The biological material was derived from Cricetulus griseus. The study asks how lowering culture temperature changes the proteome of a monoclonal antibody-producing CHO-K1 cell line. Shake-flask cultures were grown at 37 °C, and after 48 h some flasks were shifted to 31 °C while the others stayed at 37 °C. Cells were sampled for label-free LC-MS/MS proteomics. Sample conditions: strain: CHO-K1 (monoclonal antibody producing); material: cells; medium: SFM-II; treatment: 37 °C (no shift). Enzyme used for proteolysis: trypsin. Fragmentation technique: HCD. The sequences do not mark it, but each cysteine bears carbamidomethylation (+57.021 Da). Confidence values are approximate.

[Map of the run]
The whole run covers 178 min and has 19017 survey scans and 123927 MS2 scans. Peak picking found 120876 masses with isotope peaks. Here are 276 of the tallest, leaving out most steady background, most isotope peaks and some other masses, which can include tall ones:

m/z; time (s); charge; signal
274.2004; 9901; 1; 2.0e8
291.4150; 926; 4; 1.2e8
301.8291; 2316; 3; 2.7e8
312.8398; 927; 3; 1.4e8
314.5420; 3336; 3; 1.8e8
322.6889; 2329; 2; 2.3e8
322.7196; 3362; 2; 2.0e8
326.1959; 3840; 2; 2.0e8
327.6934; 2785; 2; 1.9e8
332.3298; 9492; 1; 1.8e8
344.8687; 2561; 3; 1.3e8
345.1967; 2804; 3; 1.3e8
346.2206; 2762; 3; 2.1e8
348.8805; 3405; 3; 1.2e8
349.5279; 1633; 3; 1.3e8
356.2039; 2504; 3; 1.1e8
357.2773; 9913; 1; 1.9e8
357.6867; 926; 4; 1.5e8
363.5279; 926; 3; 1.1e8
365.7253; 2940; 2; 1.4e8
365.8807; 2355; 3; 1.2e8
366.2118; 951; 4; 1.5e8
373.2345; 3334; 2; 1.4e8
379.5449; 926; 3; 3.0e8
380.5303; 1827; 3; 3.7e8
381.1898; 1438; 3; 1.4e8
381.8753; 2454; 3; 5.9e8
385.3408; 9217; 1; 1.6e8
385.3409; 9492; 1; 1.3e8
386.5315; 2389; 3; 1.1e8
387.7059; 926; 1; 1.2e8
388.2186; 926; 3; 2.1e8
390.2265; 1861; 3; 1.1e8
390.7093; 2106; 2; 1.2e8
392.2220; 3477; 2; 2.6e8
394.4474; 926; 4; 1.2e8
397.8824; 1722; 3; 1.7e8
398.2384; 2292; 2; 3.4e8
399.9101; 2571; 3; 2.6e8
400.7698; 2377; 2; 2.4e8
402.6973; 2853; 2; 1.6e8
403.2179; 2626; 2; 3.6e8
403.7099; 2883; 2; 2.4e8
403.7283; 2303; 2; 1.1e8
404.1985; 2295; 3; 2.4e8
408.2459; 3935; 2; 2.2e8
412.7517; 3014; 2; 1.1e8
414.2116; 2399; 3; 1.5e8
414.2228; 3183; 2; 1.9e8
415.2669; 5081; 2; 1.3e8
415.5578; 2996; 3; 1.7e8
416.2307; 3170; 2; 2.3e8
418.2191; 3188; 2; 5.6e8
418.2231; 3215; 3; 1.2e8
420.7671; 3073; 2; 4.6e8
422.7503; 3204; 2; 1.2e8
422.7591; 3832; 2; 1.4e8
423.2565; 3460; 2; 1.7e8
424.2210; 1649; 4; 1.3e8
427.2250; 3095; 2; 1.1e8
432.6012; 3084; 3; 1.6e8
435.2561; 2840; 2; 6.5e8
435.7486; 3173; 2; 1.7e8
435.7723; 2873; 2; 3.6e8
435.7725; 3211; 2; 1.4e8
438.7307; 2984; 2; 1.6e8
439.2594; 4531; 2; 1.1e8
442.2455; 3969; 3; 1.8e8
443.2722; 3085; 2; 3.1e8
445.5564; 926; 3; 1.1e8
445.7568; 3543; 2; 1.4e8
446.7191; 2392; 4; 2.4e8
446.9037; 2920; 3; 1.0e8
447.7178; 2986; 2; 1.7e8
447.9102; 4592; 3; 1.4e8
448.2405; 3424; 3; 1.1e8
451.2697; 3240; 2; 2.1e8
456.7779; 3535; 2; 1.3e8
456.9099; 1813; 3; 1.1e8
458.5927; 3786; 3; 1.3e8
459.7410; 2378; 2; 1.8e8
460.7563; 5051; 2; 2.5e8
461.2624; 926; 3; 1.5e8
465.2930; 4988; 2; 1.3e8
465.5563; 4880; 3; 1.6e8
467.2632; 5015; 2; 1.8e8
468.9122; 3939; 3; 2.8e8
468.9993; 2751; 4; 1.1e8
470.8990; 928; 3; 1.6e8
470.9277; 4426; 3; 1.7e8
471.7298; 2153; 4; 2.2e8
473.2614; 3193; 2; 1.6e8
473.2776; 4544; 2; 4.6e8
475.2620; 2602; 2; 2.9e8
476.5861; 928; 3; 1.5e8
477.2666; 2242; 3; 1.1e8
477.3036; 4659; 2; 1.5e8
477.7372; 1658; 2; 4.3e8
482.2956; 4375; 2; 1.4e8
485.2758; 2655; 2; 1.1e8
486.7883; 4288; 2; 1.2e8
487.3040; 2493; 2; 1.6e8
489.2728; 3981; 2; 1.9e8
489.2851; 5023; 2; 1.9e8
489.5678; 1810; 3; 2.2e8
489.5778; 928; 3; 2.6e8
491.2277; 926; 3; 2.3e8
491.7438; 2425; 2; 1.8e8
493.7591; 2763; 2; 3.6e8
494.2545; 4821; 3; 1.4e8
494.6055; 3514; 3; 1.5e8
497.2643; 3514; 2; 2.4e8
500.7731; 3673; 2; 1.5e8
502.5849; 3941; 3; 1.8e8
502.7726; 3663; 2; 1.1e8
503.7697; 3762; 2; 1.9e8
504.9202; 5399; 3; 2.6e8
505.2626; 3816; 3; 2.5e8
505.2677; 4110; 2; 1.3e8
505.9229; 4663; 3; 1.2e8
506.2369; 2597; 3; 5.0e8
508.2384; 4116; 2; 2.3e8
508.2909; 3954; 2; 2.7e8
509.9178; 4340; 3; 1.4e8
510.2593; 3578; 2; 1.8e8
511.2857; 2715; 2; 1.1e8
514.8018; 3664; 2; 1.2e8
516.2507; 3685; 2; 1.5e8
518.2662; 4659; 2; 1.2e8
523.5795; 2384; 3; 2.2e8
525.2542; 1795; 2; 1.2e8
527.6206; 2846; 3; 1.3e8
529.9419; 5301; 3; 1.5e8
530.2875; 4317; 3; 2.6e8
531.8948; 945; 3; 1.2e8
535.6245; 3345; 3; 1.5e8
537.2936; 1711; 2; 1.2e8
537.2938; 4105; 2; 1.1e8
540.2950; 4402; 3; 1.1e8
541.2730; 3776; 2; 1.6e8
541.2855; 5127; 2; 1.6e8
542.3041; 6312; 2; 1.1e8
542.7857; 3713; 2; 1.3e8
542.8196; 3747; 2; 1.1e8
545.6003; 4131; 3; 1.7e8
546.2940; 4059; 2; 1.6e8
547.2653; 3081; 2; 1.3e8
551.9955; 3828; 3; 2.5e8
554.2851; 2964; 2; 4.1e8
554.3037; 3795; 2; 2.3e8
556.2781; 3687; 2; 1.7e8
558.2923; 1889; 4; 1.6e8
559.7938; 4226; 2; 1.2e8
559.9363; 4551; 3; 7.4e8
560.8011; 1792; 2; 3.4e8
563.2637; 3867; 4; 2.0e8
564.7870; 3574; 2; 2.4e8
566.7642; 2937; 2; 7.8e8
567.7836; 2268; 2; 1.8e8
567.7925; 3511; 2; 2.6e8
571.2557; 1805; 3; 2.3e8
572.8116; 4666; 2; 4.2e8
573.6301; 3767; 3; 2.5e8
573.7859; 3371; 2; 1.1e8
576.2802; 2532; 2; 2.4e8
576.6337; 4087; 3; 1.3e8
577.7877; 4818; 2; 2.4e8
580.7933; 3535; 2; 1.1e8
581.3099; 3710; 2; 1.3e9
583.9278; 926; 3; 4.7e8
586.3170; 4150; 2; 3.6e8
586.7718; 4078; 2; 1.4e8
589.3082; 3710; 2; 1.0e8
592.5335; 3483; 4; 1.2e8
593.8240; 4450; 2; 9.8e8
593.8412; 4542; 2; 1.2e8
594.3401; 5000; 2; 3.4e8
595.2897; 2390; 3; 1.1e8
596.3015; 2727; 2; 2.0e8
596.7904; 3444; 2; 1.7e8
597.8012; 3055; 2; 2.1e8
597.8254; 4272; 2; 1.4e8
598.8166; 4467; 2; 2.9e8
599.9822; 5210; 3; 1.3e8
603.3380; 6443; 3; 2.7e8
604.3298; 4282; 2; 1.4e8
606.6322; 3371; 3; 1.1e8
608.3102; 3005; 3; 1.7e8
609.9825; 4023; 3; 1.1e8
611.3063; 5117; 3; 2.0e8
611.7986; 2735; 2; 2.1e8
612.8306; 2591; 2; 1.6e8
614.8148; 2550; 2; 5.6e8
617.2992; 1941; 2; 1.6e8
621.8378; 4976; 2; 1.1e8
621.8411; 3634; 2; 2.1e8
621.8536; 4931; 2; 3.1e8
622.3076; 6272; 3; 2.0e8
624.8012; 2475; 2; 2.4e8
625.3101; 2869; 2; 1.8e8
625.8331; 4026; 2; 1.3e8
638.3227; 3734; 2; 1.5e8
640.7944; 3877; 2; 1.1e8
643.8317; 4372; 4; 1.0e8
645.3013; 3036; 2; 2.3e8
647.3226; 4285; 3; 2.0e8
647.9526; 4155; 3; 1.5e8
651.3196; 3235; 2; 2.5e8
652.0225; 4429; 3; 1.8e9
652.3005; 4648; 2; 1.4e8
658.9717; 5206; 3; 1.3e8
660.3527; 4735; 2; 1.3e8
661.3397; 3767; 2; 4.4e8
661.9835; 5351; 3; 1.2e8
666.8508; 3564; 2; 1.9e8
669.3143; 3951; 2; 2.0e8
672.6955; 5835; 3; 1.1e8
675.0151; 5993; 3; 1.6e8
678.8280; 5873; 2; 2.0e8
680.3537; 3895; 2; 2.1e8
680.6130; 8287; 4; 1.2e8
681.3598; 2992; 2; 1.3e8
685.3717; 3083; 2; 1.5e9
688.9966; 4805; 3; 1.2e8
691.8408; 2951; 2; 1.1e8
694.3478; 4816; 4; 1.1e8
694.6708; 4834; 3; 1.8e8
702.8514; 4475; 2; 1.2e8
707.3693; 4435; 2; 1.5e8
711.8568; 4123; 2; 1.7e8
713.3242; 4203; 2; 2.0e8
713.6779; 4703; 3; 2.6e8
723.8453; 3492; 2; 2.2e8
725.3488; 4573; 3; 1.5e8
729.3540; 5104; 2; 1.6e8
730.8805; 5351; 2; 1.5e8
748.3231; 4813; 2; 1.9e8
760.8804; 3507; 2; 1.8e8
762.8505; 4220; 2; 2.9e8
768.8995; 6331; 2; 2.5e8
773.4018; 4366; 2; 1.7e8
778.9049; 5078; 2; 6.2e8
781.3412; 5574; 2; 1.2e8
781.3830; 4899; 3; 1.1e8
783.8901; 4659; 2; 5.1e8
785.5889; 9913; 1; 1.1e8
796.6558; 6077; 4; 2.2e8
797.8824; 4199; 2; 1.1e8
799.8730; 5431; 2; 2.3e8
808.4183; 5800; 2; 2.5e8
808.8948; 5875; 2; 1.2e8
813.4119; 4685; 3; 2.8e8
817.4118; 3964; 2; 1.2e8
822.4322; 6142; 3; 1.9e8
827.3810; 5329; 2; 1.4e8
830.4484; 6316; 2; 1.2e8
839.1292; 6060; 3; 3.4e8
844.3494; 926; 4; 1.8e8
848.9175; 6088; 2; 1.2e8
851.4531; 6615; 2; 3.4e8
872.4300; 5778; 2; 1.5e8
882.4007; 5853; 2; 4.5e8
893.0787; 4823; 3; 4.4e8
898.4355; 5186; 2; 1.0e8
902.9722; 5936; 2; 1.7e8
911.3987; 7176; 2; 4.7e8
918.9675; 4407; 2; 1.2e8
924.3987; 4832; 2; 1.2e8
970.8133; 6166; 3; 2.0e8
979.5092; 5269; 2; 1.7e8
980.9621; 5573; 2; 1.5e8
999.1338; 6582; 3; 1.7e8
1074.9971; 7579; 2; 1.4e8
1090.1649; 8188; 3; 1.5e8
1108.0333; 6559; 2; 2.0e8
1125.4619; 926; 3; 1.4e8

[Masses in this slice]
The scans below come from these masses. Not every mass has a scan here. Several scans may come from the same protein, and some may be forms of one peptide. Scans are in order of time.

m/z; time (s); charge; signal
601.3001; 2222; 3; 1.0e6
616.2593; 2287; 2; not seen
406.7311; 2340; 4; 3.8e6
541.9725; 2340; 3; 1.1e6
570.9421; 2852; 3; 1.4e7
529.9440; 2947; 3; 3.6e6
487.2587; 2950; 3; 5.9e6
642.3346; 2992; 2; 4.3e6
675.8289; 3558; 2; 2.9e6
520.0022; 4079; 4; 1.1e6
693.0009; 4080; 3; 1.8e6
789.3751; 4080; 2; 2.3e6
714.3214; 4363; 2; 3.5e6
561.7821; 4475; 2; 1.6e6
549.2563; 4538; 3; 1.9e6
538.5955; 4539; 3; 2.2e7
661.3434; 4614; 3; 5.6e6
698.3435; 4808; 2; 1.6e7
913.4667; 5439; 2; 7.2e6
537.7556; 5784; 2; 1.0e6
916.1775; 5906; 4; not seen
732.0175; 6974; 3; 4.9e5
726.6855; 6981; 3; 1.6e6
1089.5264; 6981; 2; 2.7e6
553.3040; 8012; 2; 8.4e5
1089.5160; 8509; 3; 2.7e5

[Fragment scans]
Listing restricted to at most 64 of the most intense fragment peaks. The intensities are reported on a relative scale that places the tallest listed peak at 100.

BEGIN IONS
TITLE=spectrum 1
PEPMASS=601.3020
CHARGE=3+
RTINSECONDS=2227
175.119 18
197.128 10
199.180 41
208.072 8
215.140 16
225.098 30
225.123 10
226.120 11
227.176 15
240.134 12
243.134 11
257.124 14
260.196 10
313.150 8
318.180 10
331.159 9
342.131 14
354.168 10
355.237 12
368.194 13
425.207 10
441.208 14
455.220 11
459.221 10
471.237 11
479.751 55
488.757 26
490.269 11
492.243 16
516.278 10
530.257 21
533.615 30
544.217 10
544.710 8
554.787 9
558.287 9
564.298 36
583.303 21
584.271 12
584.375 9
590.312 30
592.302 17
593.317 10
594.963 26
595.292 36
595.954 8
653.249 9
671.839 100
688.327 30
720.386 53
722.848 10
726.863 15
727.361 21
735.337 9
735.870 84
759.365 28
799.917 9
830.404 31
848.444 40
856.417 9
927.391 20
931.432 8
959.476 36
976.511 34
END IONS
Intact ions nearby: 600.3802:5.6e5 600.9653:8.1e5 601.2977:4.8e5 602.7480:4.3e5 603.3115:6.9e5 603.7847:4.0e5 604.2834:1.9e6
Rank 1: SDKQYAEIYTRPSSR at M+1, very strong
From: Leucine-rich repeat flightless-interacting protein 2 (Lrrfip2, A0A9J7GVX0)
Ion assignments:
ion	m/z
y(1)	175.119
y(8)^2	490.269
y(9)^2	554.787
y(10)^2	590.312
y(11)^2	671.839
y(12)^2	735.870
y(13)^2	799.917
y(13)^3	533.615
b(3)	331.159
b(4)	459.221
b(12)^2	726.863
y(7)-H2O	848.444
y(7)-NH3^2	425.207
y(12)-NH3^2	727.361
b(3)-H2O	313.150
b(4)-H2O	441.208
prec-H2O^3	594.963
prec-NH3^3	595.292

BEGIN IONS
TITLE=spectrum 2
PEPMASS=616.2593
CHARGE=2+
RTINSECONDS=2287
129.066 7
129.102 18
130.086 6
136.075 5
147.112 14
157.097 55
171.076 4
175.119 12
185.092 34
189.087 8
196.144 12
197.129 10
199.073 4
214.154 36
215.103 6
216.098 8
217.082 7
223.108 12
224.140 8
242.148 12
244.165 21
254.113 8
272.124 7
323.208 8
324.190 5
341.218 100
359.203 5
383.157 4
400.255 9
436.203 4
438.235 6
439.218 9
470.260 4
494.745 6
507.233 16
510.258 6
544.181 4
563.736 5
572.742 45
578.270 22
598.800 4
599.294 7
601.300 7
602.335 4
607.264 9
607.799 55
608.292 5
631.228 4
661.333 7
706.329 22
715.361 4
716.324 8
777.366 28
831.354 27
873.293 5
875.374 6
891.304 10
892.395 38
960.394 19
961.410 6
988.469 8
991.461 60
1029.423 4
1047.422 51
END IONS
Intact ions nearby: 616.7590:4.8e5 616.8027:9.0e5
Rank 1: SPSEDDMEPPK, very strong
From: Nucleolar RNA helicase 2 (LOC100774208, A0A8C2MB35)
Ion assignments:
ion	m/z
y(1)	147.112
y(2)	244.165
y(3)	341.218
y(4)	470.260
y(5)	601.300
y(6)	716.324
y(7)	831.354
y(8)	960.394
y(9)	1047.422
y(10)^2	572.742
b(2)	185.092
b(3)	272.124
b(8)	891.304
y(1)-H2O	129.102
y(1)-NH3	130.086
y(3)-H2O	323.208
y(3)-NH3	324.190
y(9)-H2O	1029.423
y(10)-H2O^2	563.736
b(3)-H2O	254.113
b(4)-H2O	383.157
b(8)-H2O	873.293
a(2)	157.097
internal SE-CO	189.087
internal SE-H2O	199.073
internal SE	217.082

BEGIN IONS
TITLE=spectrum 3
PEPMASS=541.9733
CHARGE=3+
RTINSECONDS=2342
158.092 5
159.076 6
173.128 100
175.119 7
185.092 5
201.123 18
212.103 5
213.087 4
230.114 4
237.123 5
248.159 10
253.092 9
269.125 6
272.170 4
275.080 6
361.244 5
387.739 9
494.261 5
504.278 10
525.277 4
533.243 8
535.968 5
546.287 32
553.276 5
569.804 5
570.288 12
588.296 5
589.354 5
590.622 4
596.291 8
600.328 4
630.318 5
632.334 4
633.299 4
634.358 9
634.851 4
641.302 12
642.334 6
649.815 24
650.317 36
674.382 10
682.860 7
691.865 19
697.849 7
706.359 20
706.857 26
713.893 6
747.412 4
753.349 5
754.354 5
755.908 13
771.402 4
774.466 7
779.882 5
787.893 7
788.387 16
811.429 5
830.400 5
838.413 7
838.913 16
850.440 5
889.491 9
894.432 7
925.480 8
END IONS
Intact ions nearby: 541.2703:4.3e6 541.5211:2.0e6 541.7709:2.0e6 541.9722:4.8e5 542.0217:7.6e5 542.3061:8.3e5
Rank 1: IKDHLQN(+0.98)GKLDLTK, very strong
From: Nucleolar RNA helicase 2 (LOC100774208, A0A8C2MB35)
Ion assignments:
ion	m/z
y(2)	248.159
y(3)	361.244
y(5)	589.354
y(7)	774.466
y(7)^2	387.739
y(8)	889.491
y(11)^2	634.358
y(12)^2	691.865
y(13)^2	755.908
y(13)^3	504.278
b(7)	850.440
b(11)^2	632.334
y(12)-H2O^2	682.860
prec-H2O^3	535.968

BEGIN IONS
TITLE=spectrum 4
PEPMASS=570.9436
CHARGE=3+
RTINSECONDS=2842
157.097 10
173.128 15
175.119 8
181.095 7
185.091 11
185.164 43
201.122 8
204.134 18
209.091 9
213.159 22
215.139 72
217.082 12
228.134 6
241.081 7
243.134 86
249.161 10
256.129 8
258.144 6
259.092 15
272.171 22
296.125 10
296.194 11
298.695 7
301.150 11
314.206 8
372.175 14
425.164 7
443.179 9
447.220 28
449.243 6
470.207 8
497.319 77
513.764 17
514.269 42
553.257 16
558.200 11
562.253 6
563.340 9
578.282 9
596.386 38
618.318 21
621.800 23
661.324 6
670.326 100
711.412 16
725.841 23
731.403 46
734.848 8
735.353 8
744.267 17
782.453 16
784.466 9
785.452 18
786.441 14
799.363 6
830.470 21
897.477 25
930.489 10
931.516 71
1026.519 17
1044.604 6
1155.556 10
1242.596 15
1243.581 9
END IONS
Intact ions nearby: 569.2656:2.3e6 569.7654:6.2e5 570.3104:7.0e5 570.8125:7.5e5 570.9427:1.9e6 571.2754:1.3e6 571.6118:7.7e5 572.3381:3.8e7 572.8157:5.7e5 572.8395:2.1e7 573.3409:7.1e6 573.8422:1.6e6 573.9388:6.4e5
Rank 1: IEEPSEEDADVPKPR, very strong
From: Nucleolar RNA helicase 2 (LOC100774208, A0A8C2MB35)
Ion assignments:
ion	m/z
y(1)	175.119
y(2)	272.171
y(4)	497.319
y(4)^2	249.161
y(5)	596.386
y(5)^2	298.695
y(6)	711.412
y(7)	782.453
y(8)	897.477
y(8)^2	449.243
y(9)	1026.519
y(9)^2	513.764
y(10)	1155.556
y(10)^2	578.282
y(11)	1242.596
y(11)^2	621.800
y(12)^2	670.326
y(12)^3	447.220
y(13)^2	734.848
y(14)^2	799.363
b(2)	243.134
b(3)	372.175
y(12)-H2O^2	661.324
y(13)-H2O^2	725.841
a(2)	215.139
internal PS-CO	157.097
internal PS	185.091
internal SE	217.082
internal EE-H2O	241.081
internal EE	259.092
internal EEPS	443.179
internal PSEED	558.200
y(13)^2 isotope	735.353

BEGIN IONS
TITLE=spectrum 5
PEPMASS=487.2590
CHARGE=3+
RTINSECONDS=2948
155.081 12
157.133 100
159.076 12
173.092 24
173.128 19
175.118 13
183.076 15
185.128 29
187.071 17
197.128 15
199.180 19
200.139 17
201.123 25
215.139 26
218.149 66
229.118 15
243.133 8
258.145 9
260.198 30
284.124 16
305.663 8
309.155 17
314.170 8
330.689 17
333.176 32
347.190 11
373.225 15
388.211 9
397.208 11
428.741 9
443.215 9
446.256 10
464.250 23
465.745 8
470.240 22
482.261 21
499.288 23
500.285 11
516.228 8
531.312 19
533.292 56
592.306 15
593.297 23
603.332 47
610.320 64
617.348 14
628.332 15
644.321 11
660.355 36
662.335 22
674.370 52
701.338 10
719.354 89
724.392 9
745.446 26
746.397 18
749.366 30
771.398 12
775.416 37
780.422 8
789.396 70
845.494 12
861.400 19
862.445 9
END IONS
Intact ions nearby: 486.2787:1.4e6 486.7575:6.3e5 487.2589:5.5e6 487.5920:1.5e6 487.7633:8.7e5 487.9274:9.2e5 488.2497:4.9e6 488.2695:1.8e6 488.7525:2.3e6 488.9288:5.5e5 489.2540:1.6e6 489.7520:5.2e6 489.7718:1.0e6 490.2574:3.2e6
Rank 1: ELKEQLGESIDAK, very strong
From: Nucleolar RNA helicase 2 (LOC100774208, A0A8C2MB35)
Ion assignments:
ion	m/z
y(2)	218.149
y(3)	333.176
y(4)	446.256
y(5)	533.292
y(6)	662.335
y(7)	719.354
b(2)	243.133
b(5)	628.332
y(2)-H2O	200.139
y(2)-NH3	201.123
y(5)-H2O^2	258.145
y(6)-H2O	644.321
y(7)-H2O	701.338
b(4)-H2O	482.261
b(5)-H2O	610.320
b(5)-H2O^2	305.663
b(6)-NH3	724.392
b(7)-H2O	780.422
a(2)	215.139
internal LKEQ	499.288
Probably co-isolated: ALEEALEAK/2 at m/z 487.26, with b(2) 185.128, b(3) 314.170, y(3) 347.190, b(4) 443.215, y(5) 531.312, y(6) 660.355, y(7) 789.396

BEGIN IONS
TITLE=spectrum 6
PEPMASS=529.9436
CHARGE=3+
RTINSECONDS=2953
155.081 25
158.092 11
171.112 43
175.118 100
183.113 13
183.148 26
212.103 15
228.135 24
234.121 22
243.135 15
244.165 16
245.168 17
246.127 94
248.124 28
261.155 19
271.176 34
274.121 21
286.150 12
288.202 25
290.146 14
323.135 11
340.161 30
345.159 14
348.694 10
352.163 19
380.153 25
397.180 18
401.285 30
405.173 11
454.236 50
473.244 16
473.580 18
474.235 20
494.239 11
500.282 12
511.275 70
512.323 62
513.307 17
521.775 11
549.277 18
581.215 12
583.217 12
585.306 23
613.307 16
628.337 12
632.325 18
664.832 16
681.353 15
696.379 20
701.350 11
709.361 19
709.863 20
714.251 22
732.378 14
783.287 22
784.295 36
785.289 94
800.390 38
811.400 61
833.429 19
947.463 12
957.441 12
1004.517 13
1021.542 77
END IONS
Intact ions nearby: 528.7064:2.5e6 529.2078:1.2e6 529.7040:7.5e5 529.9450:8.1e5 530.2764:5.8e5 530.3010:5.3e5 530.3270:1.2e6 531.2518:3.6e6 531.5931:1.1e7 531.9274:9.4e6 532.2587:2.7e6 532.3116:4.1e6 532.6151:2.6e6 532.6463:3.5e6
Rank 1: GLGPGGQPIDANHLNK, strong
From: Heterogeneous nuclear ribonucleoprotein M (Hnrnpm, A0A9J7JJE4)
Ion assignments:
ion	m/z
y(2)	261.155
y(6)	696.379
y(6)^2	348.694
y(7)	811.400
y(9)	1021.542
y(9)^2	511.275
y(12)^2	632.325
y(14)^2	709.361
y(14)^3	473.244
b(2)	171.112
b(3)	228.135
y(8)-NH3^2	454.236
y(9)-NH3	1004.517
b(7)-H2O	549.277
internal GPG	212.103
internal PGGQ	340.161
y(14)^3 isotope	473.580
y(14)^2 isotope	709.863

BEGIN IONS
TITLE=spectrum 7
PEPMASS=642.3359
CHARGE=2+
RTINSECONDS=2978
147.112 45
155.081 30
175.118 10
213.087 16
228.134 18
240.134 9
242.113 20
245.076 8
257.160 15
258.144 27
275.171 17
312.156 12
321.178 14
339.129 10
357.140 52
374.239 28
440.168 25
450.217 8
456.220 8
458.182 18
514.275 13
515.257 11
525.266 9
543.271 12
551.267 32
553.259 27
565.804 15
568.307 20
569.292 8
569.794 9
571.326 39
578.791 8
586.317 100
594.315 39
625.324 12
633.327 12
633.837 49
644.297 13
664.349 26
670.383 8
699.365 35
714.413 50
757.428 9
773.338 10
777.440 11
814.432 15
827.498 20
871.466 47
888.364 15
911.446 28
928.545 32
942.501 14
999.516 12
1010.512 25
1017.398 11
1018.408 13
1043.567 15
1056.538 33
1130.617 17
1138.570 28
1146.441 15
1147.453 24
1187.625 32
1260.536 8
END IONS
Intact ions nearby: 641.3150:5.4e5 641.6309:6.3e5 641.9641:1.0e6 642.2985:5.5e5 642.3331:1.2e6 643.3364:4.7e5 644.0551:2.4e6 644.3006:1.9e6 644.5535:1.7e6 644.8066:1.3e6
Rank 1: INGGAGGSVPGIER, very strong
From: a variant or close relative of Heterogeneous nuclear ribonucleoprotein M (Hnrnpm, A0A9J7JJE4)
Ion assignments:
ion	m/z
y(1)	175.118
y(5)	571.326
y(6)	670.383
y(7)	757.428
y(8)	814.432
y(9)	871.466
y(10)	942.501
y(11)	999.516
y(12)	1056.538
b(2)	228.134
a(3)	257.160
prec-H2O^2	633.327
prec-NH3^2	633.837

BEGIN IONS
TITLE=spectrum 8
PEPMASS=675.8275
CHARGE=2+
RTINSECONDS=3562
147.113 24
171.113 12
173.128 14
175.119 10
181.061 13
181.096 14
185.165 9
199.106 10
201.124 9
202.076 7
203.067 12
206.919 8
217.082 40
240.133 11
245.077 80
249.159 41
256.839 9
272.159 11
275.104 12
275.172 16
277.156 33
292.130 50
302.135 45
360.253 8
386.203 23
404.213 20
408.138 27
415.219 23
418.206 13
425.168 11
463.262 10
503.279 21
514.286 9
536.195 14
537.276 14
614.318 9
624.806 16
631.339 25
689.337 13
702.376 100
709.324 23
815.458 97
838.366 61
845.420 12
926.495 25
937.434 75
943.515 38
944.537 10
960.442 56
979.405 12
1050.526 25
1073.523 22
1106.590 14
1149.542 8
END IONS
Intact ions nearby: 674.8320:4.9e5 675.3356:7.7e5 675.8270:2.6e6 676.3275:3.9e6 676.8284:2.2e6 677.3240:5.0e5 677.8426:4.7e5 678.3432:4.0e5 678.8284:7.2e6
Rank 1: DEYQLAQVEQK, very strong
From: Nucleolar RNA helicase 2 (LOC100774208, A0A8C2MB35)
Ion assignments:
ion	m/z
y(1)	147.113
y(2)	275.172
y(3)	404.213
y(4)	503.279
y(5)	631.339
y(6)	702.376
y(7)	815.458
y(8)	943.515
y(9)	1106.590
b(2)	245.077
b(3)	408.138
b(4)	536.195
y(3)-H2O	386.203
y(5)-NH3	614.318
y(8)-NH3	926.495
y(8)-H2O^2	463.262
a(2)	217.082
internal YQ	292.130

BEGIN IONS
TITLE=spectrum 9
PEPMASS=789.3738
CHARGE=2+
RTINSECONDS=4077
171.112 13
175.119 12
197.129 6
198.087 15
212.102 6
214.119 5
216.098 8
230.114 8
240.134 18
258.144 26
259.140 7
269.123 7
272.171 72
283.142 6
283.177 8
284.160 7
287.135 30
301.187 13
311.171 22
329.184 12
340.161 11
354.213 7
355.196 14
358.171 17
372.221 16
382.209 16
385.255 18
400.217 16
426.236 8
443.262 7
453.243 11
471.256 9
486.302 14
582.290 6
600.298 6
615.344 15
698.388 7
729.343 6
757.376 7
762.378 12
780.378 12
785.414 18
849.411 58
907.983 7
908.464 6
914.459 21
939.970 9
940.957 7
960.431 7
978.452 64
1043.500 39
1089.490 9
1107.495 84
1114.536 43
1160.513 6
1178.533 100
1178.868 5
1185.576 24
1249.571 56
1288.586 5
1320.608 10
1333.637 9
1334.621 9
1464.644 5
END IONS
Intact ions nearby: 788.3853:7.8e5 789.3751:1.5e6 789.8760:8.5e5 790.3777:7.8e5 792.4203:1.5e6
Rank 1: LGSAAAEESM(+15.99)ETLPR, very strong
From: Nucleolar RNA helicase 2 (LOC100774208, A0A8C2MB35)
Ion assignments:
ion	m/z
y(1)	175.119
y(2)	272.171
y(3)	385.255
y(4)	486.302
y(5)	615.344
y(6)	762.378
y(7)	849.411
y(8)	978.452
y(9)	1107.495
y(10)	1178.533
y(11)	1249.571
y(12)	1320.608
b(2)	171.112
b(3)	258.144
b(4)	329.184
b(5)	400.217
b(6)	471.256
b(7)	600.298
b(8)	729.343
y(7)-CH4SO	785.414
y(8)-CH4SO	914.459
y(9)-CH4SO	1043.500
y(9)-H2O	1089.490
y(10)-CH4SO	1114.536
y(10)-H2O	1160.513
y(11)-CH4SO	1185.576
b(3)-H2O	240.134
b(4)-H2O	311.171
b(5)-H2O	382.209
b(6)-H2O	453.243
b(7)-H2O	582.290
a(4)	301.187
a(5)	372.221
a(6)	443.262
prec-CH4SO^2	757.376
internal GSA-H2O	198.087
internal SAA-H2O	212.102
internal AAA	214.119
internal GSA	216.098
internal SAA	230.114
internal GSAA	287.135

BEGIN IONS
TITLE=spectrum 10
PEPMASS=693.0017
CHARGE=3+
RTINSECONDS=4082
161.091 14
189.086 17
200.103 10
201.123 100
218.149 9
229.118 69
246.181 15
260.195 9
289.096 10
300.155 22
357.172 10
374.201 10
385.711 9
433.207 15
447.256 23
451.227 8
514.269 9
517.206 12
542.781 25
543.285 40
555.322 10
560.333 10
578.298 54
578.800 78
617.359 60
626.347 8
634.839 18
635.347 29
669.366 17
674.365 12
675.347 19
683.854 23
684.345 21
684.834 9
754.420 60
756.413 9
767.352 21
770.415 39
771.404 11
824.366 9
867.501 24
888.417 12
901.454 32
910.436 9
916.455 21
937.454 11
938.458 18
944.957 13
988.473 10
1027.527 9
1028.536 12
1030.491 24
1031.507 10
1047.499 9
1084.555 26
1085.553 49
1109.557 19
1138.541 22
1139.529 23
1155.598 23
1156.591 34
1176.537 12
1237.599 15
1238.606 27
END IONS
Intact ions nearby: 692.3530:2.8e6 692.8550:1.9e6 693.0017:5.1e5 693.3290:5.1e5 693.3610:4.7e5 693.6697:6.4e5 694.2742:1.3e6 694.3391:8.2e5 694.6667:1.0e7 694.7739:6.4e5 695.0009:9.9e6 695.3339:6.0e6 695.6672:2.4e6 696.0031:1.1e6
Rank 1: TSLDKIEEMEMTNSHLAK, very strong
From: Leucine-rich repeat flightless-interacting protein 2 (Lrrfip2, A0A9J7GVX0)
Ion assignments:
ion	m/z
y(2)	218.149
y(5)	555.322
y(6)	669.366
y(7)	770.415
y(7)^2	385.711
y(8)	901.454
y(8)^2	451.227
y(9)	1030.491
y(15)^2	888.417
y(16)^2	944.957
y(17)^2	988.473
b(2)	189.086
b(8)	916.455
b(9)	1047.499
b(10)	1176.537
y(2)-NH3	201.123
a(2)	161.091
Probably co-isolated: DLAGCIHGLSNVK/2 at m/z 692.35, with b(2) 229.118, y(2) 246.181, b(3) 300.155, y(4) 447.256, b(5) 517.206, y(6) 617.359, y(7) 754.420, b(7) 767.352, b(8) 824.366, y(8) 867.501, b(9) 937.454, y(9) 1027.527, y(10) 1084.555, b(12) 1237.599

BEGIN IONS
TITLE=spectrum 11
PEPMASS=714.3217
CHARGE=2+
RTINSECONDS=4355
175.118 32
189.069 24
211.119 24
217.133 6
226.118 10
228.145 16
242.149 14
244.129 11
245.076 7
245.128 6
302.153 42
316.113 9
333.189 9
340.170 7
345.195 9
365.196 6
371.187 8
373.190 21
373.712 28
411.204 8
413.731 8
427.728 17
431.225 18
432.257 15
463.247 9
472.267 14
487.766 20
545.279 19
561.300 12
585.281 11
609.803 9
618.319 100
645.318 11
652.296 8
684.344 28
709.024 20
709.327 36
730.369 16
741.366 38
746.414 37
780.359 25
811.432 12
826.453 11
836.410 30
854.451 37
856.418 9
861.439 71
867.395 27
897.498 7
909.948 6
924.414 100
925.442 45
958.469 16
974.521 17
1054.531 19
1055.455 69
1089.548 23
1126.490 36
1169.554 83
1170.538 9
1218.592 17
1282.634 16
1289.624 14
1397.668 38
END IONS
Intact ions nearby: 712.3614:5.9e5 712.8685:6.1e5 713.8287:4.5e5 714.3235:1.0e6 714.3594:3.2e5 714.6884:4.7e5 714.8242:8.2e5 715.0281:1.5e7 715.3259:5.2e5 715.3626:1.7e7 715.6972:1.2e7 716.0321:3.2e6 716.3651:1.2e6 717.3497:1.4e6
Rank 1: MGLAMGSAGGASFDR, very strong
From: Heterogeneous nuclear ribonucleoprotein M (Hnrnpm, A0A9J7JJE4)
Ion assignments:
ion	m/z
y(1)	175.118
y(6)	652.296
y(7)	709.327
y(8)	780.359
y(9)	867.395
y(10)	924.414
y(11)	1055.455
y(12)	1126.490
b(2)	189.069
b(3)	302.153
b(4)	373.190
a(4)	345.195
internal GLA	242.149
Probably co-isolated: ARPFPDGLAEDIDKGEVSAR/3 at m/z 715.03, with b(2) 228.145, y(3) 333.189, y(4) 432.257, b(4) 472.267, y(5) 561.300, y(6) 618.319, b(6) 684.344, b(7) 741.366, y(7) 746.414, b(8) 854.451, y(8) 861.439, y(9) 974.521, b(10) 1054.531, y(10) 1089.548, b(11) 1169.554, y(11) 1218.592, b(12) 1282.634, y(12) 1289.624, b(13) 1397.668

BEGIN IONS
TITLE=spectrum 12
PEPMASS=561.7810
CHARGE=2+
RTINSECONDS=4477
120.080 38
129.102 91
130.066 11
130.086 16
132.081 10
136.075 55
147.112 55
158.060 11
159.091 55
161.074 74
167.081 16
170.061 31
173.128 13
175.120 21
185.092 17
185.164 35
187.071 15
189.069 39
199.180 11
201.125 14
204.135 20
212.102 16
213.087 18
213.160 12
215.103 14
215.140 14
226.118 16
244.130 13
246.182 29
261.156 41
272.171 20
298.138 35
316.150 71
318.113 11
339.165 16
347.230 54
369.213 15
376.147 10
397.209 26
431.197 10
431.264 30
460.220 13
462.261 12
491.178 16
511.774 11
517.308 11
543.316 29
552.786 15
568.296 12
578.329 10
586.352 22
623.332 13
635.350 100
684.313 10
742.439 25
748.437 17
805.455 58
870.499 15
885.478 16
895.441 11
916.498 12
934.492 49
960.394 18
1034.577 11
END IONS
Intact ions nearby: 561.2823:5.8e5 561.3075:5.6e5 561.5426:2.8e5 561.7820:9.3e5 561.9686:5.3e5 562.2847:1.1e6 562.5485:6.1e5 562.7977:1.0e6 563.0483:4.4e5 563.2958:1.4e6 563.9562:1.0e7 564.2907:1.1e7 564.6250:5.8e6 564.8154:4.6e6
Rank 1: GMEGIGFGINK, very strong
From: Heterogeneous nuclear ribonucleoprotein M (Hnrnpm, A0A9J7JJE4)
Ion assignments:
ion	m/z
y(1)	147.112
y(2)	261.156
y(4)	431.264
y(5)	578.329
y(6)	635.350
y(7)	748.437
y(8)	805.455
y(9)	934.492
b(2)	189.069
b(3)	318.113
y(1)-H2O	129.102
y(1)-NH3	130.086
y(2)-NH3	244.130
a(2)	161.074
internal MEGI	431.197
imm. F	120.080

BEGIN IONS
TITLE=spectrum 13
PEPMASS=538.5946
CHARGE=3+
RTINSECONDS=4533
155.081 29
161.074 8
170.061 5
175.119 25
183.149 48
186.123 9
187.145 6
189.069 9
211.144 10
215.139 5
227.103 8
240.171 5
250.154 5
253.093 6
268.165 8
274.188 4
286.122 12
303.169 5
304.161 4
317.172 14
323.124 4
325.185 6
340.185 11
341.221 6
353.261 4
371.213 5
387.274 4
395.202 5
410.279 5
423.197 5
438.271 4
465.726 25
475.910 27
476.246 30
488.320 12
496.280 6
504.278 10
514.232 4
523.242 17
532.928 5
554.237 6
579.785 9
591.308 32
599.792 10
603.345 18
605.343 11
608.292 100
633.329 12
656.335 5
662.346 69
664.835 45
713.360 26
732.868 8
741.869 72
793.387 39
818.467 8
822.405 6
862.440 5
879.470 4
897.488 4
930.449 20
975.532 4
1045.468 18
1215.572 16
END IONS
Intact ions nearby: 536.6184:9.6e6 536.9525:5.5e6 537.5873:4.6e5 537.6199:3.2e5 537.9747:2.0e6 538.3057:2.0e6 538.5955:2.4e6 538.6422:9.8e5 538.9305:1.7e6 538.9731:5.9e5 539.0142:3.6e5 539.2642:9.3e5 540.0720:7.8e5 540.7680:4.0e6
Rank 1: MGPIGLDHMASSIER, strong; or MGPLGLDHMASSIER, very weak
Leucine and isoleucine cannot be told apart here.
From: Heterogeneous nuclear ribonucleoprotein M (Hnrnpm, A0A9J7JJE4)
Ion assignments (first sequence):
ion	m/z
y(1)	175.119
y(2)	304.161
y(4)	504.278
y(5)	591.308
y(6)	662.346
y(7)	793.387
y(8)	930.449
y(8)^2	465.726
y(9)	1045.468
y(9)^2	523.242
y(10)^2	579.785
y(11)	1215.572
y(11)^2	608.292
y(12)^2	664.835
y(13)^2	713.360
y(13)^3	475.910
y(14)^2	741.869
b(2)	189.069
b(3)	286.122
y(9)-H2O^2	514.232
y(14)-H2O^2	732.868
a(2)	161.074
internal GP	155.081
internal PI-CO	183.149
internal PI	211.144
internal DH	253.093
internal GPI	268.165
internal GPIG	325.185
internal GLDH	423.197
y(13)^3 isotope	476.246

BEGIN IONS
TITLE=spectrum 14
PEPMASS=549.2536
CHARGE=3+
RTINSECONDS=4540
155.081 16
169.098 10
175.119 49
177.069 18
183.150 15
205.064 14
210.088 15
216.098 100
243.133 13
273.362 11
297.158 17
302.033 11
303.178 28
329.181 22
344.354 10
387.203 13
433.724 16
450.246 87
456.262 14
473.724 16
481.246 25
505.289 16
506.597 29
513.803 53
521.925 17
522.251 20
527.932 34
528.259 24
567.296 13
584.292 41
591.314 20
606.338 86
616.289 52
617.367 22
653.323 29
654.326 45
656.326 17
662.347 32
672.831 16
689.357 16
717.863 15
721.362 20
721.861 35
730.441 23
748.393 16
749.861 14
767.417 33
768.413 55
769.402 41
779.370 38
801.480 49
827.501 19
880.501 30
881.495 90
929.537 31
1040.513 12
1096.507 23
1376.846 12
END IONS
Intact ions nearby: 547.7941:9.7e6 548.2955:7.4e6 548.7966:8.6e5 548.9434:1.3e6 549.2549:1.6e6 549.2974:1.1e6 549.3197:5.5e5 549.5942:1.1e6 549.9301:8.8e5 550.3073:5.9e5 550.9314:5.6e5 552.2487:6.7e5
Relative to scan 13, the neutral mass is about 31.98 Da heavier. Shared peaks include that scan's y(1), y(5) and y(6).
Rank 1: M(+15.99)GPIGLDHM(+15.99)ASSIER, moderate; or M(+15.99)GPLGLDHM(+15.99)ASSIER, very weak
Leucine and isoleucine cannot be told apart here.
From: Heterogeneous nuclear ribonucleoprotein M (Hnrnpm, A0A9J7JJE4)
Ion assignments (first sequence):
ion	m/z
y(1)	175.119
y(5)	591.314
y(6)	662.347
y(8)^2	473.724
y(11)^2	616.289
y(12)^2	672.831
y(13)^2	721.362
y(14)^2	749.861
b(2)	205.064
y(11)-CH4SO^2	584.292
y(13)-CH4SO^2	689.357
b(6)-H2O	567.296
a(2)	177.069
y(13)^2 isotope	721.861
Probably co-isolated: KFYGPEGPYGVFAGR/3 at m/z 548.94, with y(3) 303.178, y(4) 450.246, y(6) 606.338, y(7) 769.402, b(7) 779.370, b(10) 1096.507

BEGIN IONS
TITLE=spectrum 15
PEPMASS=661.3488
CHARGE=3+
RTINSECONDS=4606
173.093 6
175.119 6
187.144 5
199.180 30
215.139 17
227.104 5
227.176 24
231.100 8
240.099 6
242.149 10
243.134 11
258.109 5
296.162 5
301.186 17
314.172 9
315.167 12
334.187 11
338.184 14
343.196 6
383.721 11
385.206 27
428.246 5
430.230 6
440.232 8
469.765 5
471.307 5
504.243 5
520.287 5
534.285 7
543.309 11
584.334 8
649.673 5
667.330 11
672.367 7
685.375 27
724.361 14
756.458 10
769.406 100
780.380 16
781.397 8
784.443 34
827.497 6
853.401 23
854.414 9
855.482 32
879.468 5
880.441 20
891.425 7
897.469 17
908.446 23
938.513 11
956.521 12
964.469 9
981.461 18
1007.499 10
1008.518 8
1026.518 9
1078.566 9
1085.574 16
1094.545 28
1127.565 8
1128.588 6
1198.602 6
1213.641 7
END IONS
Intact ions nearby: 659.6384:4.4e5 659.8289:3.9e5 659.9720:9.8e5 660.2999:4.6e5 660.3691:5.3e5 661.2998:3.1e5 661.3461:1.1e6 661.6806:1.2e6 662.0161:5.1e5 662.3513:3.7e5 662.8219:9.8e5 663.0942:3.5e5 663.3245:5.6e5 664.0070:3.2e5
Rank 1: RWQLTVATEQPELEGPK, very strong
From: Nucleolar RNA helicase 2 (LOC100774208, A0A8C2MB35)
Ion assignments:
ion	m/z
y(3)	301.186
y(4)	430.230
y(5)	543.309
y(6)	672.367
y(7)	769.406
y(7)^2	385.206
y(8)	897.469
y(9)	1026.518
y(10)	1127.565
y(11)	1198.602
b(4)	584.334
b(5)	685.375
b(5)^2	343.196
b(6)	784.443
b(7)	855.482
b(7)^2	428.246
b(8)	956.521
b(9)	1085.574
b(10)	1213.641
y(8)-H2O	879.468
y(8)-NH3	880.441
y(8)-H2O^2	440.232
y(9)-H2O	1008.518
b(5)-H2O^2	334.187
b(6)-H2O^2	383.721
b(8)-H2O	938.513
b(8)-H2O^2	469.765
b(9)-H2O^2	534.285
internal AT	173.093
internal LT-CO	187.144
internal LT	215.139
internal PE	227.104
internal TE	231.100
internal EQ-H2O	240.099
internal QL	242.149
internal EL	243.134
internal EQ	258.109

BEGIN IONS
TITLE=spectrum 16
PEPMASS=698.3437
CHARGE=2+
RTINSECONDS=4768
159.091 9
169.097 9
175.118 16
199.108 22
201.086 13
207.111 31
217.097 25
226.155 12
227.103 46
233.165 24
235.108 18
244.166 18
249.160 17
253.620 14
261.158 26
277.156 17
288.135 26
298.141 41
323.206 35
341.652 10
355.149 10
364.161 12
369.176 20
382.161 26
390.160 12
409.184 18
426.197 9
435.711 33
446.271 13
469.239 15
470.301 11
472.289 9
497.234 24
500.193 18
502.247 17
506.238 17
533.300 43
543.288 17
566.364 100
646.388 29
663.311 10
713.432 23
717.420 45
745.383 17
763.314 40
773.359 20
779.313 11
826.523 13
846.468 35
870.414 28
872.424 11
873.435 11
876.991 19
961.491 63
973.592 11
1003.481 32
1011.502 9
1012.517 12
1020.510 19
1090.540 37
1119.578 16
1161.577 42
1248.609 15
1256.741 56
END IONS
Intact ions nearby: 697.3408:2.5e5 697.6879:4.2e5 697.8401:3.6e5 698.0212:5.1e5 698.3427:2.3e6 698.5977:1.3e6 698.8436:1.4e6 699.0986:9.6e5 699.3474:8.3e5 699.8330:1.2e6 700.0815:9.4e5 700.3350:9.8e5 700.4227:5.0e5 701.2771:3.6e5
Rank 1: FSAEDEALSSIAR, strong
From: Leucine-rich repeat flightless-interacting protein 2 (Lrrfip2, A0A9J7GVX0)
Ion assignments:
ion	m/z
y(1)	175.118
y(4)	446.271
y(5)	533.300
y(6)	646.388
y(7)	717.420
y(8)	846.468
y(9)	961.491
y(10)	1090.540
y(11)	1161.577
y(12)	1248.609
b(2)	235.108
b(2)-H2O	217.097
b(3)-H2O	288.135
a(2)	207.111

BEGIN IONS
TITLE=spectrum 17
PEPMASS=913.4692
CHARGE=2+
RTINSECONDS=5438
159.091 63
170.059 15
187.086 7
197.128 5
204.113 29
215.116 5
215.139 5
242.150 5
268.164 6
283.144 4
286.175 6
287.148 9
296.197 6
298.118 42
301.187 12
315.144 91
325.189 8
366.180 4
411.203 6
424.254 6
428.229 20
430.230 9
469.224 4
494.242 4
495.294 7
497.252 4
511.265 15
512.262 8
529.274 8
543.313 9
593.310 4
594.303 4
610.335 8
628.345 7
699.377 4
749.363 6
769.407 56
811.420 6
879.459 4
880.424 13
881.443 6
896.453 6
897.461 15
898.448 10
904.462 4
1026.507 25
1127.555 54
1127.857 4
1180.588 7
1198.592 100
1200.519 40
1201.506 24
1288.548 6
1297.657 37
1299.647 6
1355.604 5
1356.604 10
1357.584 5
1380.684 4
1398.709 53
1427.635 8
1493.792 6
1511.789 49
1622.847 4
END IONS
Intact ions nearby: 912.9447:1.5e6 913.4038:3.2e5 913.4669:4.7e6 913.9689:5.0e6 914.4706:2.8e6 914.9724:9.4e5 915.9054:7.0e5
Relative to scan 15, the neutral mass is about 156.10 Da lighter. The peaks in common include that scan's y(3), y(4), y(5), y(7), y(8), y(9), y(10) and y(11). Moved by the same mass: scan 15's b(4) to 428.229 (b(3) here), b(5) to 529.274 (b(4) here), b(6) to 628.345 (b(5) here), b(7) to 699.377 (b(6) here).
Rank 1: WQLTVATEQPELEGPK, very strong
From: Nucleolar RNA helicase 2 (LOC100774208, A0A8C2MB35)
Ion assignments:
ion	m/z
y(3)	301.187
y(4)	430.230
y(5)	543.313
y(7)	769.407
y(8)	897.461
y(9)	1026.507
y(10)	1127.555
y(11)	1198.592
y(12)	1297.657
y(13)	1398.709
y(14)	1511.789
b(2)	315.144
b(3)	428.229
b(4)	529.274
b(5)	628.345
b(6)	699.377
y(8)-H2O	879.459
y(11)-H2O	1180.588
y(14)-H2O	1493.792
y(15)-H2O^2	811.420
b(2)-NH3	298.118
b(3)-NH3	411.203
b(4)-H2O	511.265
b(5)-H2O	610.335
a(2)	287.148
prec-H2O^2	904.462
internal LT-H2O	197.128
internal LT	215.139
internal QL	242.150
imm. W	159.091

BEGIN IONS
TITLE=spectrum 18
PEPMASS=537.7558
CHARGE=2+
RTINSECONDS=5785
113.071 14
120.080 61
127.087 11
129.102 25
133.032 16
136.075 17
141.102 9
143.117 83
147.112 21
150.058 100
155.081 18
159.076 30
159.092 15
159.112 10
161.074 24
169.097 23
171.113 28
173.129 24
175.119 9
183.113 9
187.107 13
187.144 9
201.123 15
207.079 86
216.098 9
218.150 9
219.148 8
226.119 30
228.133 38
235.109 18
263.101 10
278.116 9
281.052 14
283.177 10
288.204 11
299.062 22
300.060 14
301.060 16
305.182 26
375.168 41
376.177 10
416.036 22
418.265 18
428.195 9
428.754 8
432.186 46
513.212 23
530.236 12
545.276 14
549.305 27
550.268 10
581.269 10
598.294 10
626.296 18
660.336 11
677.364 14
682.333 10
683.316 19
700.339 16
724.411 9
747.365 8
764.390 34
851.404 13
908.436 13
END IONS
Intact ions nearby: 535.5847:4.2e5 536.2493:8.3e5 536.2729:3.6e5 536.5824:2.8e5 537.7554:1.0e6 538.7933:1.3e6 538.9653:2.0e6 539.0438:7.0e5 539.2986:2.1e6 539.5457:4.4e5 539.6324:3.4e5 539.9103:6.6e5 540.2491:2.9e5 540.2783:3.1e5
Rank 1: GIGMGNLGPAGM, very strong
From: Heterogeneous nuclear ribonucleoprotein M (Hnrnpm, A0A9J7JJE4)
Ion assignments:
ion	m/z
y(1)	150.058
y(2)	207.079
y(3)	278.116
y(4)	375.168
y(5)	432.186
y(6)	545.276
b(2)	171.113
b(3)	228.133
b(6)	530.236
b(8)	700.339
b(6)-NH3	513.212
b(7)-NH3	626.296
b(8)-H2O	682.333
b(8)-NH3	683.316
b(10)-NH3	851.404
b(11)-NH3	908.436
a(2)	143.117
internal GP-CO	127.087
internal PA-CO	141.102
internal GP	155.081
internal PA	169.097
internal GPA	226.119

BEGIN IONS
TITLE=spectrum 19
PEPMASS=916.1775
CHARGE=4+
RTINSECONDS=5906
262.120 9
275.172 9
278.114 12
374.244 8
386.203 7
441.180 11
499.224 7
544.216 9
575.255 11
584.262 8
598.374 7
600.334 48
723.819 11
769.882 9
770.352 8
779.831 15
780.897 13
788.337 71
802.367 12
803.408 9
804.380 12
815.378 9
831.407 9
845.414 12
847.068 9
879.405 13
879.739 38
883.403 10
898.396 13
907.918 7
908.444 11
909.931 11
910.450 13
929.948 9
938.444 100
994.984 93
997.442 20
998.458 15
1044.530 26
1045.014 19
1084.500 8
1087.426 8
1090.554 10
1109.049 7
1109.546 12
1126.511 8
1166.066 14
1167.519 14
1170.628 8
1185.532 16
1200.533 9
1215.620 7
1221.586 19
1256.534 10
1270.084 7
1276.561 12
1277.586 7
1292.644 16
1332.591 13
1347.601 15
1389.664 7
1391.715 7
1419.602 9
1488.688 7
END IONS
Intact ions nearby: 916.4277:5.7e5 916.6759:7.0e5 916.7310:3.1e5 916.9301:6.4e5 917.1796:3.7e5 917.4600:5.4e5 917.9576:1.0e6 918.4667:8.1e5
Rank 1: NGFSHPELNSTFNEVIGEESSSEAEKEIPVEQK, strong
From: Nucleolar RNA helicase 2 (LOC100774208, A0A8C2MB35)
Ion assignments:
ion	m/z
y(2)	275.172
y(5)	600.334
y(10)	1170.628
y(14)^2	780.897
y(15)^2	845.414
y(16)^2	909.931
y(17)^2	938.444
y(18)^2	994.984
y(19)^2	1044.530
y(20)^2	1109.049
y(21)^2	1166.066
y(3)-H2O	386.203
y(17)-NH3^2	929.948
b(11)-NH3	1167.519
b(11)-NH3^2	584.262
y(20)^2 isotope	1109.546

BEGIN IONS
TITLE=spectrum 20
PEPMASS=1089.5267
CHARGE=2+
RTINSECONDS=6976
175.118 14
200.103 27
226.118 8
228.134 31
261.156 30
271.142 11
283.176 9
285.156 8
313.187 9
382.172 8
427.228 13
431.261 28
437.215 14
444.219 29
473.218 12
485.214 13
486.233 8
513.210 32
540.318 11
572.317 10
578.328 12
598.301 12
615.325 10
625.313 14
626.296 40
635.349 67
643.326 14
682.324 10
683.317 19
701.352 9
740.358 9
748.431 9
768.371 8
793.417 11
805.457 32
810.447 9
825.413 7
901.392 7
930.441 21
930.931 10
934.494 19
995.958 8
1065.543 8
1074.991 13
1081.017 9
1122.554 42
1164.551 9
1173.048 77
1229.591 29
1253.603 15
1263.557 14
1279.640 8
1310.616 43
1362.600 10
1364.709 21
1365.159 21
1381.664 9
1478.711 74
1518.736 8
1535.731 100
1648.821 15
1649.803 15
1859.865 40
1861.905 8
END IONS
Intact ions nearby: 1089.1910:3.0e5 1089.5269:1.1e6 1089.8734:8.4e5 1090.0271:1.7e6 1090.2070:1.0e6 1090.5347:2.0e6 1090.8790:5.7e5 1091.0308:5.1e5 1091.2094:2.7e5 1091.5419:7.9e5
Compared with scan 12, this peptide measures about 1055.49 Da heavier. Shared peaks include that scan's y(2), y(4), y(5), y(6), y(7), y(8) and y(9).
Rank 1: GIGMGNLGPAGMGMEGIGFGINK, very strong
From: Heterogeneous nuclear ribonucleoprotein M (Hnrnpm, A0A9J7JJE4)
Ion assignments:
ion	m/z
y(2)	261.156
y(4)	431.261
y(5)	578.328
y(6)	635.349
y(7)	748.431
y(8)	805.457
y(9)	934.494
y(10)	1065.543
y(11)	1122.554
y(12)	1253.603
y(13)	1310.616
y(14)	1381.664
y(15)	1478.711
y(16)	1535.731
y(16)^2	768.371
y(17)	1648.821
b(3)	228.134
b(7)	643.326
y(21)-NH3^2	995.958
b(6)-NH3	513.210
b(7)-H2O	625.313
b(7)-NH3	626.296
b(8)-H2O	682.324
b(8)-NH3	683.317
a(7)	615.325
prec-NH3^2	1081.017
internal GPA	226.118
internal GNL	285.156

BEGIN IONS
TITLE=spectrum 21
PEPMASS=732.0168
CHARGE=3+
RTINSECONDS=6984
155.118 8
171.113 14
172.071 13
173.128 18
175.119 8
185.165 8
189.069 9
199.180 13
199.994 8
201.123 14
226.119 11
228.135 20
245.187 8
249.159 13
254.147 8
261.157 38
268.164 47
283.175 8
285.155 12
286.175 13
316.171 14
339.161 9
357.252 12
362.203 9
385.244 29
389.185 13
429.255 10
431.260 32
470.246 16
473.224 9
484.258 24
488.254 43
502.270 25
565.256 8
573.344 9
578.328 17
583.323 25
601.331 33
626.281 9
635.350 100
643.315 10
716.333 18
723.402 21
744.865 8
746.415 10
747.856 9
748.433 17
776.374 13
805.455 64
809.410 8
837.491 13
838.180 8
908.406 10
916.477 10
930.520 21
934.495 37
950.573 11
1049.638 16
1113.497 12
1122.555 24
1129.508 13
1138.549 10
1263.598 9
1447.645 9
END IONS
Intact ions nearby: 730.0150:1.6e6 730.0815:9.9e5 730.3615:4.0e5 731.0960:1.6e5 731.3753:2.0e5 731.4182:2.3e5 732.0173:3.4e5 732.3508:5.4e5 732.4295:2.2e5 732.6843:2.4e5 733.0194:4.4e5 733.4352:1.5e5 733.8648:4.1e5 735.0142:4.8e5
Relative to scan 20, the neutral mass is about 15.99 Da heavier. Shared peaks include scan 20's y(2), y(4), y(5), y(6), y(7), y(8), y(9) and y(11). Shifted by that mass, divided by the ion's charge: that scan's y(16)^2 to 776.374.
Rank 1: GIGMGNLGPAGM(+15.99)GMEGIGFGINK, strong
From: Heterogeneous nuclear ribonucleoprotein M (Hnrnpm, A0A9J7JJE4)
Ion assignments:
ion	m/z
y(2)	261.157
y(4)	431.260
y(5)	578.328
y(6)	635.350
y(7)	748.433
y(8)	805.455
y(9)	934.495
y(11)	1122.555
y(15)^2	747.856
y(16)^2	776.374
b(2)	171.113
b(3)	228.135
b(7)	643.315
b(13)	1129.508
y(9)-H2O	916.477
internal GPA	226.119
internal LGP	268.164
internal GNL	285.155

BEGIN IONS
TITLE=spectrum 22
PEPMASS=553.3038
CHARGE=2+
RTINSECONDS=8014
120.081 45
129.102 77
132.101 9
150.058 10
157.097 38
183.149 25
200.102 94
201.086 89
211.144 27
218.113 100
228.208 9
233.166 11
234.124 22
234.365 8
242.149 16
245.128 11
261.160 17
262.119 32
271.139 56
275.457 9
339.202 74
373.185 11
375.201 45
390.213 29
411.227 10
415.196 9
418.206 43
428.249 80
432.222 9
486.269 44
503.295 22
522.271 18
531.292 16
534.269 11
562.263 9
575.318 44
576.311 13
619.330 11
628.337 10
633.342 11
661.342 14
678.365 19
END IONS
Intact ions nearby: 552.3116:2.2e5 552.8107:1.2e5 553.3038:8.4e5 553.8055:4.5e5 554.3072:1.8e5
Rank 1: GVNFLFPIQA, very strong
From: Nucleolar RNA helicase 2 (LOC100774208, A0A8C2MB35)
Ion assignments:
ion	m/z
y(2)	218.113
y(4)	428.249
y(5)	575.318
b(2)	157.097
b(3)	271.139
b(4)	418.206
b(5)	531.292
b(6)	678.365
y(2)-H2O	200.102
y(2)-NH3	201.086
y(4)-NH3	411.227
a(2)	129.102
a(4)	390.213
a(5)	503.295
internal PI-CO	183.149
internal PI	211.144
internal FL-CO	233.166
internal NF-CO	234.124
internal IQ	242.149
internal FP	245.128
internal FL	261.160
internal NF	262.119
internal PIQ	339.202
internal NFL	375.201
internal FPIQ	486.269
internal NFLF	522.271
imm. F	120.081

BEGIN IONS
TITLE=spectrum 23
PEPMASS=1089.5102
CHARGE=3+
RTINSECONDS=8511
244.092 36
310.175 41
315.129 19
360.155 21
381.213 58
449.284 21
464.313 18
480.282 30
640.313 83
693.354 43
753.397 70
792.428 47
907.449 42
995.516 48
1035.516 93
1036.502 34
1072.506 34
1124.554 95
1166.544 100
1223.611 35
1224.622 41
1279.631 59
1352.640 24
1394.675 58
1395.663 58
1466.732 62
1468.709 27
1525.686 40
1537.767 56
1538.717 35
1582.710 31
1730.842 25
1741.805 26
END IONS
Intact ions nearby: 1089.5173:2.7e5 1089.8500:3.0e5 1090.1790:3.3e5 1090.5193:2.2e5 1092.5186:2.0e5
Rank 1: HVVLDEVDQMLDMGFADQVEEILCVAYK, very strong
From: Nucleolar RNA helicase 2 (LOC100774208, A0A8C2MB35)
Ion assignments:
ion	m/z
y(2)	310.175
y(3)	381.213
y(4)	480.282
y(5)	640.313
y(6)	753.397
y(8)	995.516
y(9)	1124.554
y(10)	1223.611
y(12)	1466.732
y(13)	1537.767
b(4)	449.284
b(6)	693.354
b(7)	792.428
b(8)	907.449
b(9)	1035.516
b(10)	1166.544
b(11)	1279.631
b(12)	1394.675
b(13)	1525.686
b(14)	1582.710
internal DQ	244.092
internal ADQ	315.129
internal MLD	360.155
y(10) isotope	1224.622

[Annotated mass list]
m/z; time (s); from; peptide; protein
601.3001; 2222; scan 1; SDKQYAEIYTRPSSR at M+1; Lrrfip2
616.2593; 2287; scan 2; SPSEDDMEPPK; Nucleolar RNA helicase 2 (A0A8C2MB35)
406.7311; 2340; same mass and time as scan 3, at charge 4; IKDHLQN(+0.98)GKLDLTK; Nucleolar RNA helicase 2 (A0A8C2MB35)
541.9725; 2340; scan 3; IKDHLQN(+0.98)GKLDLTK; Nucleolar RNA helicase 2 (A0A8C2MB35)
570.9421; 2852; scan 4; IEEPSEEDADVPKPR; Nucleolar RNA helicase 2 (A0A8C2MB35)
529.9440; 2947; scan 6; GLGPGGQPIDANHLNK; Hnrnpm
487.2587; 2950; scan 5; ELKEQLGESIDAK; Nucleolar RNA helicase 2 (A0A8C2MB35)
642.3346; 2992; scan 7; INGGAGGSVPGIER; a variant or close relative of Hnrnpm
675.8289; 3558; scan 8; DEYQLAQVEQK; Nucleolar RNA helicase 2 (A0A8C2MB35)
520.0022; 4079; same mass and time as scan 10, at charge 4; TSLDKIEEMEMTNSHLAK; Lrrfip2
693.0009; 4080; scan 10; TSLDKIEEMEMTNSHLAK; Lrrfip2
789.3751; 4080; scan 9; LGSAAAEESM(+15.99)ETLPR; Nucleolar RNA helicase 2 (A0A8C2MB35)
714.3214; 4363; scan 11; MGLAMGSAGGASFDR; Hnrnpm
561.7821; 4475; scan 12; GMEGIGFGINK; Hnrnpm
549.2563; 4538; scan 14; M(+15.99)GPIGLDHM(+15.99)ASSIER (I or L uncertain); Hnrnpm
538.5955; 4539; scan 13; MGPIGLDHMASSIER; Hnrnpm
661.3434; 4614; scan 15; RWQLTVATEQPELEGPK; Nucleolar RNA helicase 2 (A0A8C2MB35)
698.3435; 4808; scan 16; FSAEDEALSSIAR; Lrrfip2
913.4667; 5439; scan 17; WQLTVATEQPELEGPK; Nucleolar RNA helicase 2 (A0A8C2MB35)
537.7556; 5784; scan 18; GIGMGNLGPAGM; Hnrnpm
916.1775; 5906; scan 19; NGFSHPELNSTFNEVIGEESSSEAEKEIPVEQK; Nucleolar RNA helicase 2 (A0A8C2MB35)
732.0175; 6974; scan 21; GIGMGNLGPAGM(+15.99)GMEGIGFGINK; Hnrnpm
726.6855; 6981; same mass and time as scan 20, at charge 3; GIGMGNLGPAGMGMEGIGFGINK; Hnrnpm
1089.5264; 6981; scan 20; GIGMGNLGPAGMGMEGIGFGINK; Hnrnpm
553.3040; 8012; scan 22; GVNFLFPIQA; Nucleolar RNA helicase 2 (A0A8C2MB35)
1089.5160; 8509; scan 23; HVVLDEVDQMLDMGFADQVEEILCVAYK; Nucleolar RNA helicase 2 (A0A8C2MB35)

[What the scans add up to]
- Scans 1, 10 and 16: 3 peptides of Leucine-rich repeat flightless-interacting protein 2 (Lrrfip2, A0A9J7GVX0). These scans cover residues 17-29, 245-259 and 637-654 of its 670 residues.
- Scans 2, 3, 4, 5, 8, 9, 15, 17, 19, 22 and 23: 11 peptides of Nucleolar RNA helicase 2 (LOC100774208, A0A8C2MB35). These scans cover residues 11-25, 59-69, 112-126, 147-179, 200-209, 314-327, 330-357, 540-550, 651-663 and 697-713 of its 772 residues.
- Scans 6, 7, 11, 12, 13, 14, 18, 20 and 21: 7 peptides of Heterogeneous nuclear ribonucleoprotein M (Hnrnpm, A0A9J7JJE4) or of its close relatives.